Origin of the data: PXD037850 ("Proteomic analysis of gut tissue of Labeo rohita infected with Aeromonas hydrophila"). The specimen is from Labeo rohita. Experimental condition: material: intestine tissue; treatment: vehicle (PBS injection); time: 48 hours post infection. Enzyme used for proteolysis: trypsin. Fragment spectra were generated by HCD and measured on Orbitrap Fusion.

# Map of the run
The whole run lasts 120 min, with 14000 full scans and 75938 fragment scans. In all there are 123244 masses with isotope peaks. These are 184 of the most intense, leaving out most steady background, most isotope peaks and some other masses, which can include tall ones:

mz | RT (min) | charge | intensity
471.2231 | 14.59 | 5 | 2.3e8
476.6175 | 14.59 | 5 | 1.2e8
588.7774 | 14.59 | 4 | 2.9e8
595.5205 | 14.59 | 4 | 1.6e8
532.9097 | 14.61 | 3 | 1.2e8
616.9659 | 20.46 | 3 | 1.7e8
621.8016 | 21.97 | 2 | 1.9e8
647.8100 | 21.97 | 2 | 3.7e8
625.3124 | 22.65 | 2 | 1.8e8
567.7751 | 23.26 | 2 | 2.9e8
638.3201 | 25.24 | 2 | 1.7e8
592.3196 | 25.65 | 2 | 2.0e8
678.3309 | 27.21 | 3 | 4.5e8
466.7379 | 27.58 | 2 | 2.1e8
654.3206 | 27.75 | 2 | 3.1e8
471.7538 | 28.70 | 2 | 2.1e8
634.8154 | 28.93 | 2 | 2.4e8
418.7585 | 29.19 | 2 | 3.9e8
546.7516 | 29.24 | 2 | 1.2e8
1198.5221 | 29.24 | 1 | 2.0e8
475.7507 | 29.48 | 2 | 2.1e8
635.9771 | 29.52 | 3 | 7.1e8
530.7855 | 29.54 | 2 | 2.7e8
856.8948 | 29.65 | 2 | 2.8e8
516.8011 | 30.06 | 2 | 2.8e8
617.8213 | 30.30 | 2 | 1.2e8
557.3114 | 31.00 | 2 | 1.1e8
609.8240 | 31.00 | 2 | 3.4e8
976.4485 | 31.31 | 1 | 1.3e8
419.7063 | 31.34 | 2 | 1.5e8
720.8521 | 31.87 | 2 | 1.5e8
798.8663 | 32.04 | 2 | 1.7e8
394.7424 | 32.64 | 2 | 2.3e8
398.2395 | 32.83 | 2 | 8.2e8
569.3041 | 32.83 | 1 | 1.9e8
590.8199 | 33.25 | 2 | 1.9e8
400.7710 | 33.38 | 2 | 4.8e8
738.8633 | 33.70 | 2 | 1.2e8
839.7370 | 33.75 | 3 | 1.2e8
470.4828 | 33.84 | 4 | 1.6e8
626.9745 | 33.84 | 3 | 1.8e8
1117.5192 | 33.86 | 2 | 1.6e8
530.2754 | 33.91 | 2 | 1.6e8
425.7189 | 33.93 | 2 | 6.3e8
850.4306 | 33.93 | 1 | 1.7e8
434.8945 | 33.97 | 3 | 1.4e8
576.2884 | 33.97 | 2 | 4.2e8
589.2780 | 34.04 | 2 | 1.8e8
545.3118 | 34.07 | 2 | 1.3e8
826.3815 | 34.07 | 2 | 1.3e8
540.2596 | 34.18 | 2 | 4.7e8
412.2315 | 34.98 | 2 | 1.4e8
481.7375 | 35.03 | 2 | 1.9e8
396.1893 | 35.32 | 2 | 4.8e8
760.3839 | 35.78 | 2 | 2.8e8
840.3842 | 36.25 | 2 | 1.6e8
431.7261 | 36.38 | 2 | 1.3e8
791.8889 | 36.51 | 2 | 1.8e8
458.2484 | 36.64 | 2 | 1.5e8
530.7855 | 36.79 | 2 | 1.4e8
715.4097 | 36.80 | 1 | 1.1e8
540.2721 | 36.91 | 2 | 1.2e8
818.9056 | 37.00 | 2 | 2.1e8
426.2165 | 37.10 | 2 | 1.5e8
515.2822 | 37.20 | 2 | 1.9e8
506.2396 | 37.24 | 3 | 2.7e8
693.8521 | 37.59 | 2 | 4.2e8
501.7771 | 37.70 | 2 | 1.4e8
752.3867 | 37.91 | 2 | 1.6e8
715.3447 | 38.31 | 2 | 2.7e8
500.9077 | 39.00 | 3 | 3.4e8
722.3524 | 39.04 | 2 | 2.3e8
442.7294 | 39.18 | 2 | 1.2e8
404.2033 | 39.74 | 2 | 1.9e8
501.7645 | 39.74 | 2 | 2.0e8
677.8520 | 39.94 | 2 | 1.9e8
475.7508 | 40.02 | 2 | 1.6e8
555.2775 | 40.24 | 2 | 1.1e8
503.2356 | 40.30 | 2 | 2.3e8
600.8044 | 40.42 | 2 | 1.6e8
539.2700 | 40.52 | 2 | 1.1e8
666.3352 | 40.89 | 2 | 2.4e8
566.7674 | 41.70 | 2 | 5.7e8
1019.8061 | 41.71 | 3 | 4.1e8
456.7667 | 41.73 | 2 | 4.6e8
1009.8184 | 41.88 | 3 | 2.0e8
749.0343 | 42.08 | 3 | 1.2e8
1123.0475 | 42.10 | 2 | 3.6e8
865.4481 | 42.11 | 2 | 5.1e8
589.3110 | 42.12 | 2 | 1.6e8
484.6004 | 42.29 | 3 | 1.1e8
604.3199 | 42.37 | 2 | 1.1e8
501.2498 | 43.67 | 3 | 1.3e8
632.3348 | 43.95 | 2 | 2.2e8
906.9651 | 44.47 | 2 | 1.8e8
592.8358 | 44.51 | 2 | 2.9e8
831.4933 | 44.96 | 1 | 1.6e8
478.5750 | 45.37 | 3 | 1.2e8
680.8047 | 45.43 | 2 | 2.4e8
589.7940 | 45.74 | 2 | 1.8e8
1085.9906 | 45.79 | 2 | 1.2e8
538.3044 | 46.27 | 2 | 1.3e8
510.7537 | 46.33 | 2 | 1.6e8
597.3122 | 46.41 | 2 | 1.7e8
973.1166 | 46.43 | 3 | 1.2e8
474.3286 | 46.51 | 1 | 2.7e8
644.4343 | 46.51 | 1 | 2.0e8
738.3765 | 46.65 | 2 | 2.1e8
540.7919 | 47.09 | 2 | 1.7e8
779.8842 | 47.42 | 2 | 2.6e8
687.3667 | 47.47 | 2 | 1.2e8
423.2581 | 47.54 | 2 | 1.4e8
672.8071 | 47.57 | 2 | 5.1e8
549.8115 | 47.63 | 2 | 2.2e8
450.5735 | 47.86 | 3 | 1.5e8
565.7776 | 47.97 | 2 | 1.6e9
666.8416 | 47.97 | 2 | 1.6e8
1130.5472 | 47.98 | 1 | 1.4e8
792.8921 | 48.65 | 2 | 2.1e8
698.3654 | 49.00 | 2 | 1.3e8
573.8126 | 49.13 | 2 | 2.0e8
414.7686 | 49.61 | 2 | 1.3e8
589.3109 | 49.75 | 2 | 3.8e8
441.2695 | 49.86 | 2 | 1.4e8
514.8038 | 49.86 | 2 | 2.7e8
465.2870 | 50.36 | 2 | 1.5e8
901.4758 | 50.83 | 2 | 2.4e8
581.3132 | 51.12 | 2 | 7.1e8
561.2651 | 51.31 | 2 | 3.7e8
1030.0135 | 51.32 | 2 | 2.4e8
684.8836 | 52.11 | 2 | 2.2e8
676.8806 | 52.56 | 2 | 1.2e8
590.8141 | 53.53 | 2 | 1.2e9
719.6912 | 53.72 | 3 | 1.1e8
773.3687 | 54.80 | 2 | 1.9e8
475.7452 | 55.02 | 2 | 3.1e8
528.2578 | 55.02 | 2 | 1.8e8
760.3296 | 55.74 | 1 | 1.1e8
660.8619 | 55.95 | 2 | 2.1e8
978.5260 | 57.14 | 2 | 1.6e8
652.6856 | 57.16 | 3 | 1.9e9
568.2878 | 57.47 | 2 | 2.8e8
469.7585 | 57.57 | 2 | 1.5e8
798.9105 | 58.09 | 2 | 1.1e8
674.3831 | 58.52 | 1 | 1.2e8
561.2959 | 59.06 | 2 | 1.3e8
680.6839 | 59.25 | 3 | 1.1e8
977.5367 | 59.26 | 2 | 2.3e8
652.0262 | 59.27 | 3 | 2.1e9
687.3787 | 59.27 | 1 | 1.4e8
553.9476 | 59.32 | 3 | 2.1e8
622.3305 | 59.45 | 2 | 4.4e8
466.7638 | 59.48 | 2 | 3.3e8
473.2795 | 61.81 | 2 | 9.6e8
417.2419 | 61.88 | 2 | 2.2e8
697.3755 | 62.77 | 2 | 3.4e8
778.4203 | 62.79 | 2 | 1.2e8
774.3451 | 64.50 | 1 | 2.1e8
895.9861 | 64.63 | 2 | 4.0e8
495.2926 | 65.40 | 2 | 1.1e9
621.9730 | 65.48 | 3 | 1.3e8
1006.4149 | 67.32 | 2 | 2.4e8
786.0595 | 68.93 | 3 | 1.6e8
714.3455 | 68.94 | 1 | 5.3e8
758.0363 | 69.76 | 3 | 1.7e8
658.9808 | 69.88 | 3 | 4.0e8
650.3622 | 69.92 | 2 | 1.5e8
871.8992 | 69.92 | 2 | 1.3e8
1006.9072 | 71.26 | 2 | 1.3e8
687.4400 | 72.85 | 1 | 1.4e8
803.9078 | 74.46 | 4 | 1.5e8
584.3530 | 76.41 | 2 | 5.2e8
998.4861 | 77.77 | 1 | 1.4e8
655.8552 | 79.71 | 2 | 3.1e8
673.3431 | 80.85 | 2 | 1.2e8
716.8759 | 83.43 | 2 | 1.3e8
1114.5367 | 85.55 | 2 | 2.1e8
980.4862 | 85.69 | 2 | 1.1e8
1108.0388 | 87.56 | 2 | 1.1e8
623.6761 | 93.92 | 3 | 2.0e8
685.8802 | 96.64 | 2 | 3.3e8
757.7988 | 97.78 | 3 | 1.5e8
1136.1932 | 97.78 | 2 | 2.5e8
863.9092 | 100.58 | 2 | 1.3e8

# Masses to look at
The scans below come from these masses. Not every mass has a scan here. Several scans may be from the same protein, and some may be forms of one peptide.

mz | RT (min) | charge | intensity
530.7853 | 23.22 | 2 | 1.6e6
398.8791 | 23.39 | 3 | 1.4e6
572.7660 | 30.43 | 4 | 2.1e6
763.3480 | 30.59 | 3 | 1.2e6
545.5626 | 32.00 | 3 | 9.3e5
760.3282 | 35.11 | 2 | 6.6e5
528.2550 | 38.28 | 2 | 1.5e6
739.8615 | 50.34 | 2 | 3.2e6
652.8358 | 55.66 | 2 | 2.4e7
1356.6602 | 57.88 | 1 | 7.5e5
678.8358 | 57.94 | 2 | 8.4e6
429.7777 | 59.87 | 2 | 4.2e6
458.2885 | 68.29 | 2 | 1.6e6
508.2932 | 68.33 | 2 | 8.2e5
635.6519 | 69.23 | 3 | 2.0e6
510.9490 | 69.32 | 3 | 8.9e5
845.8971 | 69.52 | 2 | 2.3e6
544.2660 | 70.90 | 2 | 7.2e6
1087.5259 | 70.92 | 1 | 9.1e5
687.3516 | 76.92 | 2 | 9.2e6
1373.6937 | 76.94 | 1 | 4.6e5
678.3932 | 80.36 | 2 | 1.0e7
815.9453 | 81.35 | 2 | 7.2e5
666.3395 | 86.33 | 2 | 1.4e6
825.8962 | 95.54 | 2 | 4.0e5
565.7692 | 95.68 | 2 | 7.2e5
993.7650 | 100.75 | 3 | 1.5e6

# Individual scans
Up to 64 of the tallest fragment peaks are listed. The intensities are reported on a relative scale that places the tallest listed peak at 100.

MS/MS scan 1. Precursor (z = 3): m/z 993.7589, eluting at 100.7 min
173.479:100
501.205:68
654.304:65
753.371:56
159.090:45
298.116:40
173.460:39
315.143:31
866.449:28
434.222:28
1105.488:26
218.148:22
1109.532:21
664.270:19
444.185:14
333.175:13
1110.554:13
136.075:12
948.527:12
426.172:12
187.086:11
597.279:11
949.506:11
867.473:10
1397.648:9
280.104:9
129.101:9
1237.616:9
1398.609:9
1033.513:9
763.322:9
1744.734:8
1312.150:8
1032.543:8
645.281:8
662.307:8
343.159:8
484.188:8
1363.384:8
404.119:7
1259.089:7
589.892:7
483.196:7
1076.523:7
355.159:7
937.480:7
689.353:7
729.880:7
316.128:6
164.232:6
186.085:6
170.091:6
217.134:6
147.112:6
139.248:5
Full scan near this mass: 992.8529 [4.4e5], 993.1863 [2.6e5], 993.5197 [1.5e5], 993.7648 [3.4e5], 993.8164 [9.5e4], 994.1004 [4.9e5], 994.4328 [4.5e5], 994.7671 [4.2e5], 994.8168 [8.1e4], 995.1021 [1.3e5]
Marked peaks: 147.112 (y1) | 218.148 (y2) | 333.175 (y3) | 434.222 (y4) | 597.279 (y5) | 654.304 (y6) | 753.371 (y7) | 866.449 (y8) | 937.480 (y9) | 1109.532 (y11) | 1237.616 (y12) | 1397.648 (y13) | 316.128 (b2) | 444.185 (b3) | 501.205 (b4) | 664.270 (b5) | 1105.488 (b9) | 129.101 (y1-18) | 298.116 (b2-18) | 426.172 (b3-18) | 483.196 (b4-18) | 186.085 (int QG) | 315.143 (int WQ) | 343.159 (int DNL) | 404.119 (int C(+57.02)QD) | 136.075 (imm(Y)) | 159.090 (imm(W))
Candidate: (+42.01)-SWQGYVDNLMSDGSC(+57.02)QDGAIVGYTDAK (confidence 90%)
From: Profilin (ROHU_009598, A0A498LY02)

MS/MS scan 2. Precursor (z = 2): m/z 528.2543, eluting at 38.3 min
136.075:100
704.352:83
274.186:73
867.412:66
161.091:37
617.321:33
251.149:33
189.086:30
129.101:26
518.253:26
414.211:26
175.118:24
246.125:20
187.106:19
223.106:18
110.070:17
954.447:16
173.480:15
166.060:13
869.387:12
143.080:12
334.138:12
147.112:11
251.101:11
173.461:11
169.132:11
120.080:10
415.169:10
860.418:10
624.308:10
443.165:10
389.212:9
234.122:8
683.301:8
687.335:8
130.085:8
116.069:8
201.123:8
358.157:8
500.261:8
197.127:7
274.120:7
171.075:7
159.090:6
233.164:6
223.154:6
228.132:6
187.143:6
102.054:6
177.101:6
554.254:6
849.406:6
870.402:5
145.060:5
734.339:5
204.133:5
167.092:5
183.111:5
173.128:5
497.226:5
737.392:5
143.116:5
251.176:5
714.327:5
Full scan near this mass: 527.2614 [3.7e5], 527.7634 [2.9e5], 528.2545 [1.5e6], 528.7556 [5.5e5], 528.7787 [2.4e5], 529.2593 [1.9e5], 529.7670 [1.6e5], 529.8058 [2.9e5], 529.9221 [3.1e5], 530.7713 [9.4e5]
Marked peaks: 175.118 (y1) | 274.186 (y2) | 389.212 (y3) | 518.253 (y4) | 617.321 (y5) | 704.352 (y6) | 867.412 (y7) | 954.447 (y8) | 189.086 (b2) | 849.406 (y7-18) | 171.075 (b2-18) | 334.138 (b3-18) | 161.091 (a2) | 187.106 (int SV) | 223.106 (int SY-28) | 251.101 (int SY) | 102.054 (imm(E)) | 136.075 (imm(Y))
Candidate: TSYSVEDVR (confidence 99%)
From: Sorbin and SH3 domain-containing 1-like isoform X1 (ROHU_036382, A0A498N6L4)

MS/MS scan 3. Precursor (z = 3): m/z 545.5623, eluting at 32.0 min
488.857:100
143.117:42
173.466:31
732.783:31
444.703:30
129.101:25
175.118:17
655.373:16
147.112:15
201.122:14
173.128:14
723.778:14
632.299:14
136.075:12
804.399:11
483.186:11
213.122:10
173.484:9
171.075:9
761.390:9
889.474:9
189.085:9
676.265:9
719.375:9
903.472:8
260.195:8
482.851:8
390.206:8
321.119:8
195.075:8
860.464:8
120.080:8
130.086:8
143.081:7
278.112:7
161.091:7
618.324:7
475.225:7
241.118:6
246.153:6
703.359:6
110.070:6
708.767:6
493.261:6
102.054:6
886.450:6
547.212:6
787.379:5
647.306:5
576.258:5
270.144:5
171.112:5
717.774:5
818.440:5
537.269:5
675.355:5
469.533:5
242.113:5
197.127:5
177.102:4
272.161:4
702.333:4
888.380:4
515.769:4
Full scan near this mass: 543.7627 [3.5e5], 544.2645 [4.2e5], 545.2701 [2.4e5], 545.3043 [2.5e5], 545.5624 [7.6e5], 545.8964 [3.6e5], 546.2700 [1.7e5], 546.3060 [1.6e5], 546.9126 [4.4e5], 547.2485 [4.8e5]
Marked peaks: no ion series assigned
Candidate: not identified

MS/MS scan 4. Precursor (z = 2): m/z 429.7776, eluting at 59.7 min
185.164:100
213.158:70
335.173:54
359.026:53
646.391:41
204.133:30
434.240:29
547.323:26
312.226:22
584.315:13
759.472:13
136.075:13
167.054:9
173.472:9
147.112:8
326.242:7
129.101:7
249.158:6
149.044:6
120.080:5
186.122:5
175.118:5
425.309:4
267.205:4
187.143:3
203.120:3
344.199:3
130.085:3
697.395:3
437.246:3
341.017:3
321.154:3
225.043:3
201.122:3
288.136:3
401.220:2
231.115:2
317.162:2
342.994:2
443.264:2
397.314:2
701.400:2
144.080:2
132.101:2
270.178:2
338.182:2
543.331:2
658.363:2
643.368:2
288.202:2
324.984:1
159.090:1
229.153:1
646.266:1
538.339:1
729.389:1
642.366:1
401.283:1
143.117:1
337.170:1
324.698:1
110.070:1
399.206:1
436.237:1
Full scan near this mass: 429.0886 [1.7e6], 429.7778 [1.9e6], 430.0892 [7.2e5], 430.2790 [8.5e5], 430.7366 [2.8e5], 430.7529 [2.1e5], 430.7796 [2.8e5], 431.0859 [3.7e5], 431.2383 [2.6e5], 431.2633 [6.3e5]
Marked peaks: 147.112 (y1) | 204.133 (y2) | 335.173 (y3) | 434.240 (y4) | 547.323 (y5) | 646.391 (y6) | 759.472 (y7) | 213.158 (b2) | 312.226 (b3) | 425.309 (b4) | 129.101 (y1-18) | 130.085 (y1-17) | 186.122 (y2-18) | 317.162 (y3-18) | 185.164 (a2) | 397.314 (a4) | 203.120 (int VM-28) | 231.115 (int VM) | 288.136 (int VMG) | 326.242 (int LVL) | 344.199 (int LVM) | 401.220 (int LVMG) | 443.264 (int VLVM)
Candidate: VLVLVMGK (confidence 50%); or VLVIVMGK (confidence 50%)
From: Profilin (ROHU_009598, A0A498LY02)

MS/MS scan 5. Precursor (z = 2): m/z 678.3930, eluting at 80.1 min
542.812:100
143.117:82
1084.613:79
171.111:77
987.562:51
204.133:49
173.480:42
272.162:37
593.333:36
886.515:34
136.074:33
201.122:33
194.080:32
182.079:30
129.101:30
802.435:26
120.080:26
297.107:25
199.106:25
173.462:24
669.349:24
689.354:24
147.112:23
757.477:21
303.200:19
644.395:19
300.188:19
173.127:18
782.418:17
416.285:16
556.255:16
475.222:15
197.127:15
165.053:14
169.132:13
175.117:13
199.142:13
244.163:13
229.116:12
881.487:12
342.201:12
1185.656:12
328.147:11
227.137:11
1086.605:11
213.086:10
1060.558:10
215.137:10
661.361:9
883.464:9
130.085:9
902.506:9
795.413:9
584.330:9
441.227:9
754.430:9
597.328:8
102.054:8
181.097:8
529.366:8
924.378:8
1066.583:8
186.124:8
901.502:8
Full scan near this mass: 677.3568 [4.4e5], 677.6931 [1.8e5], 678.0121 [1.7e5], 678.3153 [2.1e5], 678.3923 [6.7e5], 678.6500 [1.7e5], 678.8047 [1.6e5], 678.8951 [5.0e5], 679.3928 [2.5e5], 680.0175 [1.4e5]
Marked peaks: 147.112 (y1) | 204.133 (y2) | 303.200 (y3) | 416.285 (y4) | 529.366 (y5) | 644.395 (y6) | 757.477 (y7) | 886.515 (y8) | 987.562 (y9) | 1084.613 (y10) | 542.812 (y10^2) | 1185.656 (y11) | 593.333 (y11^2) | 171.111 (b2) | 272.162 (b3) | 129.101 (y1-18) | 130.085 (y1-17) | 186.124 (y2-18) | 584.330 (y11-18^2) | 143.117 (a2) | 244.163 (a3) | 181.097 (int TP-18) | 197.127 (int IT-18) | 199.106 (int TP) | 201.122 (int ID-28) | 215.137 (int IT) | 229.116 (int ID) | 328.147 (int PTE) | 342.201 (int IDI) | 441.227 (int PTEI) | 556.255 (int PTEID) | 102.054 (imm(E))
Candidate: GITPTEIDILVGK (confidence 99%)
From: Profilin (ROHU_009598, A0A498LY02)

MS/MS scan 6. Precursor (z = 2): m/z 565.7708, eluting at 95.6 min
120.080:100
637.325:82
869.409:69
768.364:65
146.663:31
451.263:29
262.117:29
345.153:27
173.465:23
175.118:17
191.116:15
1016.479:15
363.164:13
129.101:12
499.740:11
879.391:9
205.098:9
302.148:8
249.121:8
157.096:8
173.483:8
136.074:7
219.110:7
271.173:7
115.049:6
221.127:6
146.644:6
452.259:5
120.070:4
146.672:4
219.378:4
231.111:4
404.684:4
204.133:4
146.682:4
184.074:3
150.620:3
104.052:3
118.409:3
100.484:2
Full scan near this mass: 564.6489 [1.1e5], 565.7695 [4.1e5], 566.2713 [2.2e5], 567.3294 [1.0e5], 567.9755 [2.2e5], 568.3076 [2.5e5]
Marked peaks: 175.118 (y1) | 451.263 (y3) | 637.325 (y5) | 768.364 (y6) | 869.409 (y7) | 1016.479 (y8) | 115.049 (b1) | 262.117 (b2) | 363.164 (b3) | 271.173 (y2-17) | 499.740 (y8-18^2) | 345.153 (b3-18) | 221.127 (int FT-28) | 231.111 (int FT-18) | 249.121 (int FT) | 104.052 (imm(M)) | 120.080 (imm(F)) | 136.074 (imm(Y))
Candidate: (+43.01)-AFTMADYLR (confidence 85%)
From: Profilin (ROHU_009598, A0A498LY02)

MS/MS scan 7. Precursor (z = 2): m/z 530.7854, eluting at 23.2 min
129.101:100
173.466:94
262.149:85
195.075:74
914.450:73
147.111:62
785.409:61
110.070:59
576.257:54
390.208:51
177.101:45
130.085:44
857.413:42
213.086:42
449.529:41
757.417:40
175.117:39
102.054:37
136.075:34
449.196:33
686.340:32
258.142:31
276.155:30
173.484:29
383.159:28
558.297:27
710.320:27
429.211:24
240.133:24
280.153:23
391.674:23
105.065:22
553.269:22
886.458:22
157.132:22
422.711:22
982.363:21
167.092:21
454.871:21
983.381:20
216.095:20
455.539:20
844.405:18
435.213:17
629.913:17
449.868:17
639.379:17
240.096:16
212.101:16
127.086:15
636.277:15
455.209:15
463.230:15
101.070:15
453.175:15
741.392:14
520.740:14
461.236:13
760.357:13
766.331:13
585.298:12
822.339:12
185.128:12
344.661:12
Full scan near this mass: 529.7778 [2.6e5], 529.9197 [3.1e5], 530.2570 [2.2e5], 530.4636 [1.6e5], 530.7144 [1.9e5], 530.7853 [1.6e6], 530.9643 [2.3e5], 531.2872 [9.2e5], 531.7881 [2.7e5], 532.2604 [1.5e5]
Marked peaks: no ion series assigned
Candidate: unidentified

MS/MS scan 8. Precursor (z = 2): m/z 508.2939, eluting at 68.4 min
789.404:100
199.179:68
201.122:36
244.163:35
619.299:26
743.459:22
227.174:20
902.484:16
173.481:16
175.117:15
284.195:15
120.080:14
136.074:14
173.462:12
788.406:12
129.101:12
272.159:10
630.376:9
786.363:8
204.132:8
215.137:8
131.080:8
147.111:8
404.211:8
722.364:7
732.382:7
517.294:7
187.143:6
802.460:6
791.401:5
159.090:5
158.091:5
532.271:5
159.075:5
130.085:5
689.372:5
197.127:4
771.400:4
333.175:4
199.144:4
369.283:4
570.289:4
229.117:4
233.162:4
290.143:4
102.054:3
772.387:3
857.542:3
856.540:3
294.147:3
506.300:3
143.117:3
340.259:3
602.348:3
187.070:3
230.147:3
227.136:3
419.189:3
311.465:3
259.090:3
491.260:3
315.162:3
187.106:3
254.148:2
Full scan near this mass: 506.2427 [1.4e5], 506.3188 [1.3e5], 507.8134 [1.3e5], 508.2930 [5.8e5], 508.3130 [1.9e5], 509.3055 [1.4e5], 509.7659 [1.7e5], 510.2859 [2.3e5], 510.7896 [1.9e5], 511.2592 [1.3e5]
Marked peaks: 175.117 (y1) | 290.143 (y2) | 419.189 (y3) | 532.271 (y4) | 619.299 (y5) | 732.382 (y6) | 789.404 (y7) | 902.484 (y8) | 227.174 (b2) | 284.195 (b3) | 158.091 (y1-17) | 771.400 (y7-18) | 199.179 (a2) | 201.122 (int LS) | 102.054 (imm(E))
Candidate: LLGLSLEDR (confidence 99%)
From: O-acetyl-ADP-ribose deacetylase MACROD2-like protein (ROHU_030643, A0A498LSB8)

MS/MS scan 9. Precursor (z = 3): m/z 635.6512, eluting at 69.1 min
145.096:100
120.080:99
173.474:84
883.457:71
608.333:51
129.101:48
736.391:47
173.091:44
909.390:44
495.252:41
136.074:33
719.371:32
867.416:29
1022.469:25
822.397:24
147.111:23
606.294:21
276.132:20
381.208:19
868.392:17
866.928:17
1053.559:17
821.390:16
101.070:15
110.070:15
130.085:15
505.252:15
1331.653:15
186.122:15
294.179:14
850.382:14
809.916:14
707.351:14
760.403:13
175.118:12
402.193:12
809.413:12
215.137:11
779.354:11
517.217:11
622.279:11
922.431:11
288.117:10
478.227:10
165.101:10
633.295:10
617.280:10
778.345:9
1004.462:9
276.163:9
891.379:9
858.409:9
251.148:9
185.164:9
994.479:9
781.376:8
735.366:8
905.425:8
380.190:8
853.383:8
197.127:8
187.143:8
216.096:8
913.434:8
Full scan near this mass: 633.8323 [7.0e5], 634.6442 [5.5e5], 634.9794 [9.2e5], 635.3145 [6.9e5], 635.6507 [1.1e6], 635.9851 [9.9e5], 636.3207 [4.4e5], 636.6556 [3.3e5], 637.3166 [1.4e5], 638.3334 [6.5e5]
Marked peaks: 147.111 (y1) | 294.179 (y2) | 381.208 (y3) | 495.252 (y4) | 608.333 (y5) | 736.391 (y6) | 883.457 (y7) | 1053.559 (y9) | 1331.653 (y11) | 809.413 (y14^2) | 866.928 (y15^2) | 173.091 (b2) | 288.117 (b3) | 909.390 (b9) | 1022.469 (b10) | 129.101 (y1-18) | 130.085 (y1-17) | 478.227 (y4-17) | 719.371 (y6-17) | 858.409 (y15-17^2) | 891.379 (b9-18) | 1004.462 (b10-18) | 145.096 (a2) | 994.479 (a10) | 186.122 (int GK) | 276.132 (int FQ) | 402.193 (int DTGK) | 101.070 (imm(Q)) | 120.080 (imm(F)) | 136.074 (imm(Y)) | 809.916 (y14^2 iso1)
Candidate: TADTGKDYGIFQINSFK (confidence 99%)
From: lysozyme (ROHU_020580, A0A498N261)

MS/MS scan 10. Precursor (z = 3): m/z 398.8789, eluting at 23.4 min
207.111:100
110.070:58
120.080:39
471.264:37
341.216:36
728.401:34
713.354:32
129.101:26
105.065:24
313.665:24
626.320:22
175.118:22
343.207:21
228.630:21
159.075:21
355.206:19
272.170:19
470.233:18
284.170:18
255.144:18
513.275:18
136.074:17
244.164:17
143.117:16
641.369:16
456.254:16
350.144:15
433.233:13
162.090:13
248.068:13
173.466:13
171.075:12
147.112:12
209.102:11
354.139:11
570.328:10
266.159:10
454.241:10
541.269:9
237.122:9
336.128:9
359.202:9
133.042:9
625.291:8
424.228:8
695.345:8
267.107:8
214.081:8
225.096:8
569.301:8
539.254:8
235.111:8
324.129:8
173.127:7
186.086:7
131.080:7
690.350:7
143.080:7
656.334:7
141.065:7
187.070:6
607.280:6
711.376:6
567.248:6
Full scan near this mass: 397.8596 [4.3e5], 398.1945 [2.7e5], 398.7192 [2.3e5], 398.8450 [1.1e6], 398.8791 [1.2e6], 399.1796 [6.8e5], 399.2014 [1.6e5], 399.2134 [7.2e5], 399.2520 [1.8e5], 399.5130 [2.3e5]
Marked peaks: 175.118 (y1) | 272.170 (y2) | 343.207 (y3) | 471.264 (y4) | 570.328 (y5) | 641.369 (y6) | 728.401 (y7) | 433.233 (y8^2) | 541.269 (y10^2) | 625.291 (b6) | 255.144 (y2-17) | 454.241 (y4-17) | 711.376 (y7-17) | 424.228 (y8-18^2) | 607.280 (b6-18) | 173.127 (a2) | 336.128 (int SEH-18) | 354.139 (int SEH) | 110.070 (imm(H))
Candidate: LSEHSAVQAPR (confidence 99%)
From: Sorbin and SH3 domain-containing 1-like isoform X1 (ROHU_036382, A0A498N6L4)
Probable co-eluting peptide: SFSC(+57.02)GSVDAHK [z=3] - 147.112 (y1) | 284.170 (y2) | 355.206 (y3) | 470.233 (y4) | 569.301 (y5) | 656.334 (y6) | 713.354 (y7)

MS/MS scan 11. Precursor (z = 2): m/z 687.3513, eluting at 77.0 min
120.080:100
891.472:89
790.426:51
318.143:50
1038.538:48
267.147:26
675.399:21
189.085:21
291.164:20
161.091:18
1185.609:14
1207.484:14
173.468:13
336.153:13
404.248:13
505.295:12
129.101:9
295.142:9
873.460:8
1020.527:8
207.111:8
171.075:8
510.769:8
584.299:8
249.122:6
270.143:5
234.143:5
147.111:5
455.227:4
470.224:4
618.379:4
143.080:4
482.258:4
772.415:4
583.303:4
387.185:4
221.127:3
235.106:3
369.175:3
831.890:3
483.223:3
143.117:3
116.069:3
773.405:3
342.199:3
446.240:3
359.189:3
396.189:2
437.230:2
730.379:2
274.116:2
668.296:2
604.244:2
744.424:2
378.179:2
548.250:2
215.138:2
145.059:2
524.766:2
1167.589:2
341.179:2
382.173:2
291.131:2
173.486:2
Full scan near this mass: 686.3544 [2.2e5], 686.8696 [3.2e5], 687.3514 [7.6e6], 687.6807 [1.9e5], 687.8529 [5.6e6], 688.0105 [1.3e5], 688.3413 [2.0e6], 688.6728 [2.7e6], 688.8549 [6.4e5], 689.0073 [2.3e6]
Marked peaks: 147.111 (y1) | 234.143 (y2) | 291.164 (y3) | 404.248 (y4) | 505.295 (y5) | 618.379 (y6) | 675.399 (y7) | 790.426 (y8) | 891.472 (y9) | 446.240 (y9^2) | 1038.538 (y10) | 1185.609 (y11) | 189.085 (b2) | 336.153 (b3) | 483.223 (b4) | 129.101 (y1-18) | 772.415 (y8-18) | 773.405 (y8-17) | 873.460 (y9-18) | 437.230 (y9-18^2) | 1020.527 (y10-18) | 510.769 (y10-18^2) | 1167.589 (y11-18) | 584.299 (y11-18^2) | 171.075 (b2-18) | 318.143 (b3-18) | 161.091 (a2) | 455.227 (a4) | 145.059 (int GS) | 207.111 (int SF-28) | 215.138 (int LT) | 221.127 (int FT-28) | 235.106 (int SF) | 249.122 (int FT) | 267.147 (int FF-28) | 295.142 (int FF) | 359.189 (int TIGS) | 378.179 (int FFT-18) | 382.173 (int SFF) | 387.185 (int TN(+0.98)GL) | 396.189 (int FFT) | 120.080 (imm(F))
Candidate: TSFFTN(+0.98)GLTIGSK (confidence 99%)
From: Profilin (ROHU_009598, A0A498LY02)

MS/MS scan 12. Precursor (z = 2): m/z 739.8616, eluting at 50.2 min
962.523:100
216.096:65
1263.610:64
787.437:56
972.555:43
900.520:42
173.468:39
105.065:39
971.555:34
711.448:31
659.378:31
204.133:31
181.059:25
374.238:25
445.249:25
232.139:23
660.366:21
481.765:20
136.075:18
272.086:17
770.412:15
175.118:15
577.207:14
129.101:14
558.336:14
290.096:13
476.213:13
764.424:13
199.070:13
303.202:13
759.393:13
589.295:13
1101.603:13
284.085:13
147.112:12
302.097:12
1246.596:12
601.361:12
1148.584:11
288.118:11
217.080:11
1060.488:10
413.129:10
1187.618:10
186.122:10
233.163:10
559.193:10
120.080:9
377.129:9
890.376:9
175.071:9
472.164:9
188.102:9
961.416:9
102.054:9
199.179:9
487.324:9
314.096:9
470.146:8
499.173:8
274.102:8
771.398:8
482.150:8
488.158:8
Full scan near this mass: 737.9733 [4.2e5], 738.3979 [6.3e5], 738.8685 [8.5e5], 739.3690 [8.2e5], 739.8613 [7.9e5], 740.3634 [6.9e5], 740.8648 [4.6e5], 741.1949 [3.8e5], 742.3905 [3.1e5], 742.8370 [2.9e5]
Marked peaks: 147.112 (y1) | 204.133 (y2) | 303.202 (y3) | 374.238 (y4) | 487.324 (y5) | 601.361 (y6) | 764.424 (y7) | 962.523 (y9) | 481.765 (y9^2) | 1148.584 (y11) | 1263.610 (y12) | 216.096 (b2) | 129.101 (y1-18) | 186.122 (y2-18) | 1246.596 (y12-17) | 199.070 (b2-17) | 314.096 (b3-17) | 499.173 (b5-18) | 188.102 (a2) | 284.085 (int DGE-18) | 302.097 (int DGE) | 476.213 (int PTYN) | 589.295 (int PTYNI) | 102.054 (imm(E)) | 136.075 (imm(Y))
Candidate: SQDGEPTYNIAVGK (confidence 99%)
From: Profilin (ROHU_009598, A0A498LY02)

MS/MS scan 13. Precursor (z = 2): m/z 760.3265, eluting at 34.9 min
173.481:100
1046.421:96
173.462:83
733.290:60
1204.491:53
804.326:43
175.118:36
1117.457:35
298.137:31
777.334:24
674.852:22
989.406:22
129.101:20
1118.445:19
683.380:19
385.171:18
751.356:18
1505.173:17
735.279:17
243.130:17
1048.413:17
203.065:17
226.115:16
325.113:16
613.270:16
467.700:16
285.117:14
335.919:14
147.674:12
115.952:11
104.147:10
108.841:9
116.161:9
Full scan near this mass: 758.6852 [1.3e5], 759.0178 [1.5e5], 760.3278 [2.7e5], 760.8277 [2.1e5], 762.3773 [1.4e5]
Marked peaks: 175.118 (y1) | 733.290 (y6) | 804.326 (y7) | 989.406 (y9) | 1046.421 (y10) | 1117.457 (y11) | 1204.491 (y12) | 203.065 (b2) | 298.137 (b3-18) | 385.171 (b4-18) | 226.115 (int AGP)
Candidate: DSLSAGGQAGPEC(+57.02)DR (confidence 99%)
From: Sorbin and SH3 domain-containing 1-like isoform X1 (ROHU_036382, A0A498N6L4)

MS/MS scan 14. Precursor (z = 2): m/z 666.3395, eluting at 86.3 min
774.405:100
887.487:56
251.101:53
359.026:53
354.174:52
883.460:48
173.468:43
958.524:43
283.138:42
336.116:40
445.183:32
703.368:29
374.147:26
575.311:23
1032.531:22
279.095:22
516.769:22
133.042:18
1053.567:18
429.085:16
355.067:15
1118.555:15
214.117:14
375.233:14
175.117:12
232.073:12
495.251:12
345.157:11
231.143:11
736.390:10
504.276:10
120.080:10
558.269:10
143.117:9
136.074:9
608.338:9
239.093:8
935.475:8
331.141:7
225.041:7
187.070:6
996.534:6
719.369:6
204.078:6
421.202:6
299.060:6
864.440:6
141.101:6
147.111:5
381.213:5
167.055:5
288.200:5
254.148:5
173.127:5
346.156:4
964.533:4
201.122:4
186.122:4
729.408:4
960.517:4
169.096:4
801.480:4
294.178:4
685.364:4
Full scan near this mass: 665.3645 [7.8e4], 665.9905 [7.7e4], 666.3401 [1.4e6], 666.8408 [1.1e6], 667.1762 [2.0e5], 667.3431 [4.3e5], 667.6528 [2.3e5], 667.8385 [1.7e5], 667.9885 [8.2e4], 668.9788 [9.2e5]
Relative to scan 9, the neutral mass is about 573.27 Da lighter. Recurring here: scan 9's y1, y2, y3, y4, y5, y6, y7 and y9. Shifted by that mass: that scan's b9 to 336.116 (b3 here).
Marked peaks: 147.111 (y1) | 294.178 (y2) | 381.213 (y3) | 495.251 (y4) | 608.338 (y5) | 736.390 (y6) | 883.460 (y7) | 996.534 (y8) | 1053.567 (y9) | 279.095 (b2) | 336.116 (b3) | 719.369 (y6-17) | 251.101 (a2) | 120.080 (imm(F)) | 136.074 (imm(Y))
Candidate: DYGIFQINSFK (confidence 90%)
From: lysozyme (ROHU_020580, A0A498N261)

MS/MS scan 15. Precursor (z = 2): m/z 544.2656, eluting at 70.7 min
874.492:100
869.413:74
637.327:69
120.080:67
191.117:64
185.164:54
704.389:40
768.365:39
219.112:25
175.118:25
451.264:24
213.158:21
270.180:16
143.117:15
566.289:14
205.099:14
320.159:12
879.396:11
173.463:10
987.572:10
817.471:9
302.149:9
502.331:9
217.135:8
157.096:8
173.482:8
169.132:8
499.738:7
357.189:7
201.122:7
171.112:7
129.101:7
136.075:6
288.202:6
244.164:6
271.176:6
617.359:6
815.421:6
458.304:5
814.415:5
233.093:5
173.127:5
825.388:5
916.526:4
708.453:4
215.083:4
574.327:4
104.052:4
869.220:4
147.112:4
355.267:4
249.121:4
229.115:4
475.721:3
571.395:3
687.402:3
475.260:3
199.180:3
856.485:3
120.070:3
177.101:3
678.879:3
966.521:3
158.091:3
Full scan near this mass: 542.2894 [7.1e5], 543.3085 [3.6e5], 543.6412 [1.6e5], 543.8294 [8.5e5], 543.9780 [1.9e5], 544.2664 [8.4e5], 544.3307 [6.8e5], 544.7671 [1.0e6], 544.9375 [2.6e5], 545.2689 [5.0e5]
Relative to scan 6, the neutral mass is about 43.01 Da lighter. Shared peaks include that scan's y1, y3, y5, y6 and y7. Shifted by that mass: that scan's b2 to 219.112, b3 to 320.159.
Marked peaks: 175.118 (y1) | 288.202 (y2) | 451.264 (y3) | 566.289 (y4) | 637.327 (y5) | 768.365 (y6) | 869.413 (y7) | 219.112 (b2) | 320.159 (b3) | 158.091 (y1-17) | 271.176 (y2-17) | 499.738 (y8-18^2) | 302.149 (b3-18) | 191.117 (a2) | 205.099 (int TM-28) | 215.083 (int TM-18) | 233.093 (int TM) | 249.121 (int FT) | 104.052 (imm(M)) | 120.080 (imm(F)) | 136.075 (imm(Y))
Candidate: AFTMADYLR (confidence 99%)
From: Profilin (ROHU_009598, A0A498LY02)
Probable co-eluting peptide: VLGISDTLIR [z=2] - 213.158 (b2) | 270.180 (b3) | 502.331 (y4) | 617.359 (y5) | 704.389 (y6) | 817.471 (y7) | 874.492 (y8) | 987.572 (y9)

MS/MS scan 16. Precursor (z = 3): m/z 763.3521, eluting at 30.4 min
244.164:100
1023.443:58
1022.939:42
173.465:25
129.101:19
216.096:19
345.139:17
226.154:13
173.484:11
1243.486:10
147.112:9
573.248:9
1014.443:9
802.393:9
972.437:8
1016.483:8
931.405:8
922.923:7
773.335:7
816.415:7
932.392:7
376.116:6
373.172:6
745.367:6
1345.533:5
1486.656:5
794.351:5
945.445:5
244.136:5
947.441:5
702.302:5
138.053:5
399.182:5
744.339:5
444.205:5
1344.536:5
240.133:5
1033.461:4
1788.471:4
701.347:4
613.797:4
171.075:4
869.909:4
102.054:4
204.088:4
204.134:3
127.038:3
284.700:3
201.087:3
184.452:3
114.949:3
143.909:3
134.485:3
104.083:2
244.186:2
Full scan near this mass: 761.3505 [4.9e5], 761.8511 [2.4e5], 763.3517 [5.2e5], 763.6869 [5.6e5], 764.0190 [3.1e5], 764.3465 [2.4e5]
Marked peaks: 147.112 (y1) | 244.164 (y2) | 745.367 (y6) | 816.415 (y7) | 945.445 (y8) | 1016.483 (y9) | 1486.656 (y13) | 794.351 (y14^2) | 922.923 (y16^2) | 216.096 (b2) | 345.139 (b3) | 444.205 (b4) | 573.248 (b5) | 701.347 (b6) | 802.393 (b7) | 1022.939 (b18^2) | 129.101 (y1-18) | 226.154 (y2-18) | 201.087 (int EA) | 373.172 (int KED) | 102.054 (imm(E)) | 1023.443 (b18^2 iso1)
Candidate: TNEVEKTPDEEAEAEKEDPK (confidence 99%)
From: Non-histone chromosomal HMG-14A-like protein (ROHU_018352, A0A498NC31)

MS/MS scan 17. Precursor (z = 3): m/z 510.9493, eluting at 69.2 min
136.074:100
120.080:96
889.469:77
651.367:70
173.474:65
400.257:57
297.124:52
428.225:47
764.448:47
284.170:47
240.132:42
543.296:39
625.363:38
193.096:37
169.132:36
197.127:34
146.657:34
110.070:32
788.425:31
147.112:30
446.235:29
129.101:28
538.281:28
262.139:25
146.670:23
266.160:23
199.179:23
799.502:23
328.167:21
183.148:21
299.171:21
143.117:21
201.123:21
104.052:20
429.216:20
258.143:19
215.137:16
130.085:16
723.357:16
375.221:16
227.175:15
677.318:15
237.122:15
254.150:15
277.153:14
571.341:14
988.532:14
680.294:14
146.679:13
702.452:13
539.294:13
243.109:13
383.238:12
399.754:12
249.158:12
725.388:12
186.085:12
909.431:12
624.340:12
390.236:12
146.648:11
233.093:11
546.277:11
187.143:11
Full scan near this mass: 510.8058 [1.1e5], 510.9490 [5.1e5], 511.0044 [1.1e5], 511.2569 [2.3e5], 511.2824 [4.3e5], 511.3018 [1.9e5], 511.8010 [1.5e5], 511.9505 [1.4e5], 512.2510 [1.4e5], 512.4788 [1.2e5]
Marked peaks: 147.112 (y1) | 284.170 (y2) | 383.238 (y3) | 625.363 (y5) | 788.425 (y6) | 889.469 (y7) | 988.532 (y8) | 186.085 (b2) | 299.171 (b3) | 446.235 (b4) | 543.296 (b5) | 129.101 (y1-18) | 130.085 (y1-17) | 266.160 (y2-18) | 428.225 (b4-18) | 429.216 (b4-17) | 624.340 (b6-18) | 725.388 (b7-18) | 110.070 (imm(H)) | 120.080 (imm(F)) | 136.074 (imm(Y))
Candidate: QGIFPVTYIEVHK (confidence 99%)
From: Sorbin and SH3 domain-containing 1-like isoform X1 (ROHU_036382, A0A498N6L4)
Probable co-eluting peptide: GSLILYLDK [z=2] - 258.143 (b3) | 262.139 (y2) | 375.221 (y3) | 538.281 (y4) | 651.367 (y5) | 764.448 (y6)

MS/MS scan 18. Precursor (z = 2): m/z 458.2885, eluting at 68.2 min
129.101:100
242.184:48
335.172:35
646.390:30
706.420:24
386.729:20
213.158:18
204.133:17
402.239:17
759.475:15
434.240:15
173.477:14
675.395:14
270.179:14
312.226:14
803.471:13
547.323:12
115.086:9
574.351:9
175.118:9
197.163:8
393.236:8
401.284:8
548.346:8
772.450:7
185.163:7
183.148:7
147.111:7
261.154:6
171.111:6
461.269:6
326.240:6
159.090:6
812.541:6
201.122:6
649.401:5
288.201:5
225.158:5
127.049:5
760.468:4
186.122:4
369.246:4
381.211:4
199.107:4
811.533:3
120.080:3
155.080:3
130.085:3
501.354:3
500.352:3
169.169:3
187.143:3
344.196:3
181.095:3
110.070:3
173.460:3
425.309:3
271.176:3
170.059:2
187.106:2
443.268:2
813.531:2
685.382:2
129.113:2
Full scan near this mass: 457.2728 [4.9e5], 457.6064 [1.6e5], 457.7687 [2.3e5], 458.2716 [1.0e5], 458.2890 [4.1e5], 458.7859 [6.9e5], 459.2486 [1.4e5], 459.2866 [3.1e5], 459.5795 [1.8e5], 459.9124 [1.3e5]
Marked peaks: 147.111 (y1) | 204.133 (y2) | 335.172 (y3) | 434.240 (y4) | 547.323 (y5) | 646.390 (y6) | 759.475 (y7) | 270.179 (b2) | 369.246 (b3) | 130.085 (y1-17) | 186.122 (y2-18) | 187.106 (y2-17) | 129.101 (a1) | 242.184 (a2) | 185.163 (int LV-28) | 213.158 (int LV) | 312.226 (int VLV) | 326.240 (int LVL) | 344.196 (int LVM) | 425.309 (int LVLV) | 443.268 (int VLVM)
Candidate: (+57.02)-VLVLVMGK (confidence 60%); or (+57.02)-VLVIVMGK (confidence 25%)
From: Profilin (ROHU_009598, A0A498LY02)

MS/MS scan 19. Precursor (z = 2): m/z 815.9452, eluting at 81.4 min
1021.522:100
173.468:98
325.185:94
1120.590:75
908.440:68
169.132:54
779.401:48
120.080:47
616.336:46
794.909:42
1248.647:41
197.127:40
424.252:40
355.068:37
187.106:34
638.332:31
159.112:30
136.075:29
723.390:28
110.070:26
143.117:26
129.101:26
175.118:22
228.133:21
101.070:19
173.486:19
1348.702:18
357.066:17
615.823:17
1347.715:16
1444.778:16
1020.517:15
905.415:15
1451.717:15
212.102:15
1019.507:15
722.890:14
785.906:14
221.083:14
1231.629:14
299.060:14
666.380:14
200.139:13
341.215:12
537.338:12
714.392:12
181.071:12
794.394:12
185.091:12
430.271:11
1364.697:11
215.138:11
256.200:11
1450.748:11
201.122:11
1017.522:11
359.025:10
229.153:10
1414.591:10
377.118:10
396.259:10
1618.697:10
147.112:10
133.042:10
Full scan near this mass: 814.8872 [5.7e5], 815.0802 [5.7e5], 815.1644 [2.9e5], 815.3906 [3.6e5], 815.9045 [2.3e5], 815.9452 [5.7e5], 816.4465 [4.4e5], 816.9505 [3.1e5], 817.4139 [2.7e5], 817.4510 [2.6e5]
Marked peaks: 175.118 (y1) | 430.271 (y4) | 616.336 (y6) | 779.401 (y7) | 908.440 (y8) | 1021.522 (y9) | 1120.590 (y10) | 1248.647 (y11) | 1347.715 (y12) | 1444.778 (y13) | 722.890 (y13^2) | 187.106 (b2) | 1231.629 (y11-17) | 615.823 (y11-18^2) | 159.112 (a2) | 325.185 (int PVQ) | 341.215 (int QVL) | 424.252 (int VPVQ) | 537.338 (int PVQVL) | 666.380 (int PVQVLE) | 101.070 (imm(Q)) | 136.075 (imm(Y))
Candidate: SVPVQVLEYGEAIAR (confidence 99%)
From: Sorbin and SH3 domain-containing 1-like isoform X1 (ROHU_036382, A0A498N6L4)

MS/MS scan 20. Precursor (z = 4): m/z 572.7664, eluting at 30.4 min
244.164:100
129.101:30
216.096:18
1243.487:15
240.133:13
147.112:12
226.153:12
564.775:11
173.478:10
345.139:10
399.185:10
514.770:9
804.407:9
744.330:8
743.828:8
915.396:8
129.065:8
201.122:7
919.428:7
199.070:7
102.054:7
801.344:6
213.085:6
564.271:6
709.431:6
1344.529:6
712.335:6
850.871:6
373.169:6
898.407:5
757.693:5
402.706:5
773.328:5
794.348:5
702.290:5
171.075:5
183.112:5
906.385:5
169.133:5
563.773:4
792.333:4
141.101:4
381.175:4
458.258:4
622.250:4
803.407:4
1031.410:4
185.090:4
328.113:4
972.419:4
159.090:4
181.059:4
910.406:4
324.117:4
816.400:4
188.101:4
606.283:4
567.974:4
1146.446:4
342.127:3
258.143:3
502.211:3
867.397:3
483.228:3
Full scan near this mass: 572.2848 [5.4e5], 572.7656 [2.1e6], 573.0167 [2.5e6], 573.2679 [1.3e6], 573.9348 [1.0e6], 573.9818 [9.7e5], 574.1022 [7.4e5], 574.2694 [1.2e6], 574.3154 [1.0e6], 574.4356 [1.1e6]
Same neutral mass as scan 16, in a different charge state and at about the same time. Shared peaks include that scan's b2, b3, y1, y2, y7 and y14^2.
Marked peaks: 147.112 (y1) | 244.164 (y2) | 816.400 (y7) | 743.828 (y13^2) | 794.348 (y14^2) | 216.096 (b2) | 345.139 (b3) | 129.101 (y1-18) | 226.153 (y2-18) | 199.070 (b2-17) | 328.113 (b3-17) | 188.101 (a2) | 324.117 (int PDE-18) | 342.127 (int PDE) | 373.169 (int KED) | 458.258 (int VEKT) | 502.211 (int EKED) | 102.054 (imm(E)) | 744.330 (y13^2 iso1)
Candidate: TNEVEKTPDEEAEAEKEDPK (confidence 90%)
From: Non-histone chromosomal HMG-14A-like protein (ROHU_018352, A0A498NC31)

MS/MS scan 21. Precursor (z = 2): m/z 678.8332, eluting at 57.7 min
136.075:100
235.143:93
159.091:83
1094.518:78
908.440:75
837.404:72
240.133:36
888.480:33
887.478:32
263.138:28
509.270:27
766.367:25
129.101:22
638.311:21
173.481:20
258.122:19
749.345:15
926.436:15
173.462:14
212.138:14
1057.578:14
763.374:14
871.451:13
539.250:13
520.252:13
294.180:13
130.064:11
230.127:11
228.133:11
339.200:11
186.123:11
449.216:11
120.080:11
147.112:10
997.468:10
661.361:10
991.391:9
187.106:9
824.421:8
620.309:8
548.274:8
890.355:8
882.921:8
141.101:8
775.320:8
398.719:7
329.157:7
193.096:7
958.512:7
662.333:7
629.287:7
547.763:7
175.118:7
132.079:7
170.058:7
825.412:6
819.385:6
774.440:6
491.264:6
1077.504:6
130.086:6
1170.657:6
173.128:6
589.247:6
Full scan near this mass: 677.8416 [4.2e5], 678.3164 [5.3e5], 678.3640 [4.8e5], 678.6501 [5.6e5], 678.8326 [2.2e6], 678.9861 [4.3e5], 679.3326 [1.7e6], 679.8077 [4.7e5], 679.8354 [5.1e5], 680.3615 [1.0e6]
Marked peaks: 147.112 (y1) | 294.180 (y2) | 509.270 (y5) | 638.311 (y6) | 766.367 (y7) | 837.404 (y8) | 908.440 (y9) | 1094.518 (y10) | 547.763 (y10^2) | 263.138 (b2) | 449.216 (b3) | 520.252 (b4) | 129.101 (y1-18) | 130.086 (y1-17) | 749.345 (y7-17) | 1077.504 (y10-17) | 539.250 (y10-17^2) | 235.143 (a2) | 230.127 (int WA-28) | 258.122 (int WA) | 329.157 (int WAA) | 120.080 (imm(F)) | 136.075 (imm(Y)) | 159.091 (imm(W))
Candidate: YVWAAQEGGTFK (confidence 99%)
From: Profilin (ROHU_009598, A0A498LY02)

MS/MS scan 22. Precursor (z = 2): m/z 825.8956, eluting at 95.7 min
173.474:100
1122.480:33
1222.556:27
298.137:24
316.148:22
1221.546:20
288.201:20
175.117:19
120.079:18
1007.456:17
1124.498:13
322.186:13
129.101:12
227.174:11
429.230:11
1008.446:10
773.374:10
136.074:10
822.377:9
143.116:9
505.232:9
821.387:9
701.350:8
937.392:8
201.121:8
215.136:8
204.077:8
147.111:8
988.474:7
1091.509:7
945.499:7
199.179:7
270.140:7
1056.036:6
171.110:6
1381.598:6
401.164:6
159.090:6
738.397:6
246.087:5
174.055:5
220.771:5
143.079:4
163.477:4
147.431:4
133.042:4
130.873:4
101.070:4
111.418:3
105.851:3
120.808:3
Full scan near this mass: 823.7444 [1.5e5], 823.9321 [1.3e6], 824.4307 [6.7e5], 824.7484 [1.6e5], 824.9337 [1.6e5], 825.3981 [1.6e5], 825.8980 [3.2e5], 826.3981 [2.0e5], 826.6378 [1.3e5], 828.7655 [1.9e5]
Marked peaks: 175.117 (y1) | 288.201 (y2) | 821.387 (y6) | 1007.456 (y8) | 1122.480 (y9) | 1221.546 (y10) | 316.148 (b3) | 429.230 (b4) | 298.137 (b3-18) | 401.164 (int VDGE) | 159.090 (imm(W)) | 1222.556 (y10 iso1)
Candidate: DSLLVDGEWTMDIR picked at isotope +1 (confidence 99%)
From: Profilin (ROHU_009598, A0A498LY02)

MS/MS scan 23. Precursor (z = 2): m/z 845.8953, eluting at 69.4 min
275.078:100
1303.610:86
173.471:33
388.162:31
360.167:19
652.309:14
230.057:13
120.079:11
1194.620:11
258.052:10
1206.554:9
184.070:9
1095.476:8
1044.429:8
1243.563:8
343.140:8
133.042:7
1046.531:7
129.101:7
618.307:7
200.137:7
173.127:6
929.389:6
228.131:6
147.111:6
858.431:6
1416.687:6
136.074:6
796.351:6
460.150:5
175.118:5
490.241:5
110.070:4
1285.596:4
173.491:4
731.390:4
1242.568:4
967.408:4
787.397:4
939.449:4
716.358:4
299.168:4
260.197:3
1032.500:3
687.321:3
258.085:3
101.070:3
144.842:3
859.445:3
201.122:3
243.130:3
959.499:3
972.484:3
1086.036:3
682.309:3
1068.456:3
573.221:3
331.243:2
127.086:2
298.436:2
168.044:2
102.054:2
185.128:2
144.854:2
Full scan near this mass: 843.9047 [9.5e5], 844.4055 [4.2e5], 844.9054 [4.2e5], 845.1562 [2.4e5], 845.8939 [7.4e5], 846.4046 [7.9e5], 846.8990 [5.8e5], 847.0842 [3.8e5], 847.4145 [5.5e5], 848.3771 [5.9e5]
Marked peaks: 147.111 (y1) | 260.197 (y2) | 490.241 (y4) | 618.307 (y5) | 731.390 (y6) | 959.499 (y8) | 1046.531 (y9) | 1206.554 (y10) | 1303.610 (y11) | 652.309 (y11^2) | 1416.687 (y12) | 275.078 (b2) | 388.162 (b3) | 129.101 (y1-18) | 1285.596 (y11-18) | 258.052 (b2-17) | 133.042 (a1) | 360.167 (a3) | 200.137 (int NI-28) | 228.131 (int NI) | 460.150 (int PC(+57.02)SD) | 101.070 (imm(Q))
Candidate: C(+57.02)NIPC(+57.02)SDLLQDDLK (confidence 99%)
From: lysozyme (ROHU_020580, A0A498N261)

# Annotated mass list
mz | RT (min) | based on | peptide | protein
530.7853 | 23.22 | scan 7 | unknown | -
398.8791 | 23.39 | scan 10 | LSEHSAVQAPR | Sorbin and SH3 domain-containing 1-like isoform X1 (A0A498N6L4)
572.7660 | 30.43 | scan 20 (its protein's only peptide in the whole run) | TNEVEKTPDEEAEAEKEDPK | Non-histone chromosomal HMG-14A-like protein (A0A498NC31) (rests on one peptide)
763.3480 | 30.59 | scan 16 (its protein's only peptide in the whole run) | TNEVEKTPDEEAEAEKEDPK | Non-histone chromosomal HMG-14A-like protein (A0A498NC31) (rests on one peptide)
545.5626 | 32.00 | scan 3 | unknown | -
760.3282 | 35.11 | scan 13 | DSLSAGGQAGPEC(+57.02)DR | Sorbin and SH3 domain-containing 1-like isoform X1 (A0A498N6L4)
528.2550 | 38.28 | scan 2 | TSYSVEDVR | Sorbin and SH3 domain-containing 1-like isoform X1 (A0A498N6L4)
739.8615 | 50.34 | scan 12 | SQDGEPTYNIAVGK | Profilin (A0A498LY02)
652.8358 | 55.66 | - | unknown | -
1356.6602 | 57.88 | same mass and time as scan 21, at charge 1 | YVWAAQEGGTFK | Profilin (A0A498LY02)
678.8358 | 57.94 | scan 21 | YVWAAQEGGTFK | Profilin (A0A498LY02)
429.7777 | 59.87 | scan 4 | VLVLVMGK (I or L uncertain) | Profilin (A0A498LY02)
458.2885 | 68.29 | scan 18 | (+57.02)-VLVLVMGK (I or L uncertain) | Profilin (A0A498LY02)
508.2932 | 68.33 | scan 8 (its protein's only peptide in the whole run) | LLGLSLEDR | O-acetyl-ADP-ribose deacetylase MACROD2-like protein (A0A498LSB8) (rests on one peptide)
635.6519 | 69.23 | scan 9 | TADTGKDYGIFQINSFK | lysozyme (A0A498N261)
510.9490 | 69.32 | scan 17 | QGIFPVTYIEVHK | Sorbin and SH3 domain-containing 1-like isoform X1 (A0A498N6L4)
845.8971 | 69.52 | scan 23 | C(+57.02)NIPC(+57.02)SDLLQDDLK | lysozyme (A0A498N261)
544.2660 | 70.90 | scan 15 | AFTMADYLR | Profilin (A0A498LY02)
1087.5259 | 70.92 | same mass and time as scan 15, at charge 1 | AFTMADYLR | Profilin (A0A498LY02)
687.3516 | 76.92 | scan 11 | TSFFTN(+0.98)GLTIGSK | Profilin (A0A498LY02)
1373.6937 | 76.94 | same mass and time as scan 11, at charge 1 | TSFFTN(+0.98)GLTIGSK | Profilin (A0A498LY02)
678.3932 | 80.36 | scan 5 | GITPTEIDILVGK | Profilin (A0A498LY02)
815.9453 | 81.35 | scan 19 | SVPVQVLEYGEAIAR | Sorbin and SH3 domain-containing 1-like isoform X1 (A0A498N6L4)
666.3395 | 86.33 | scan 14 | DYGIFQINSFK | lysozyme (A0A498N261)
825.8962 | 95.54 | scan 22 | DSLLVDGEWTMDIR picked at isotope +1 | Profilin (A0A498LY02)
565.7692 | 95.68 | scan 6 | (+43.01)-AFTMADYLR | Profilin (A0A498LY02)
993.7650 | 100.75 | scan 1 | (+42.01)-SWQGYVDNLMSDGSC(+57.02)QDGAIVGYTDAK | Profilin (A0A498LY02)

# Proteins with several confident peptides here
- Scans 1, 4, 5, 6, 11, 12, 15, 18, 21 and 22: 8 peptides of Profilin (ROHU_009598, A0A498LY02). These scans cover residues 2-53, 56-68, 75-88, 91-104, 108-115 and 127-135 of its 139 residues.
- Scans 2, 10, 13, 17 and 19: 5 peptides of Sorbin and SH3 domain-containing 1-like isoform X1 (ROHU_036382, A0A498N6L4). These scans cover residues 853-863, 916-924, 1052-1066, 1664-1678 and 1718-1730 of its 2093 residues.
- Scans 9, 14 and 23: 3 peptides of lysozyme (ROHU_020580, A0A498N261). These scans cover residues 63-79 and 92-105 of its 146 residues.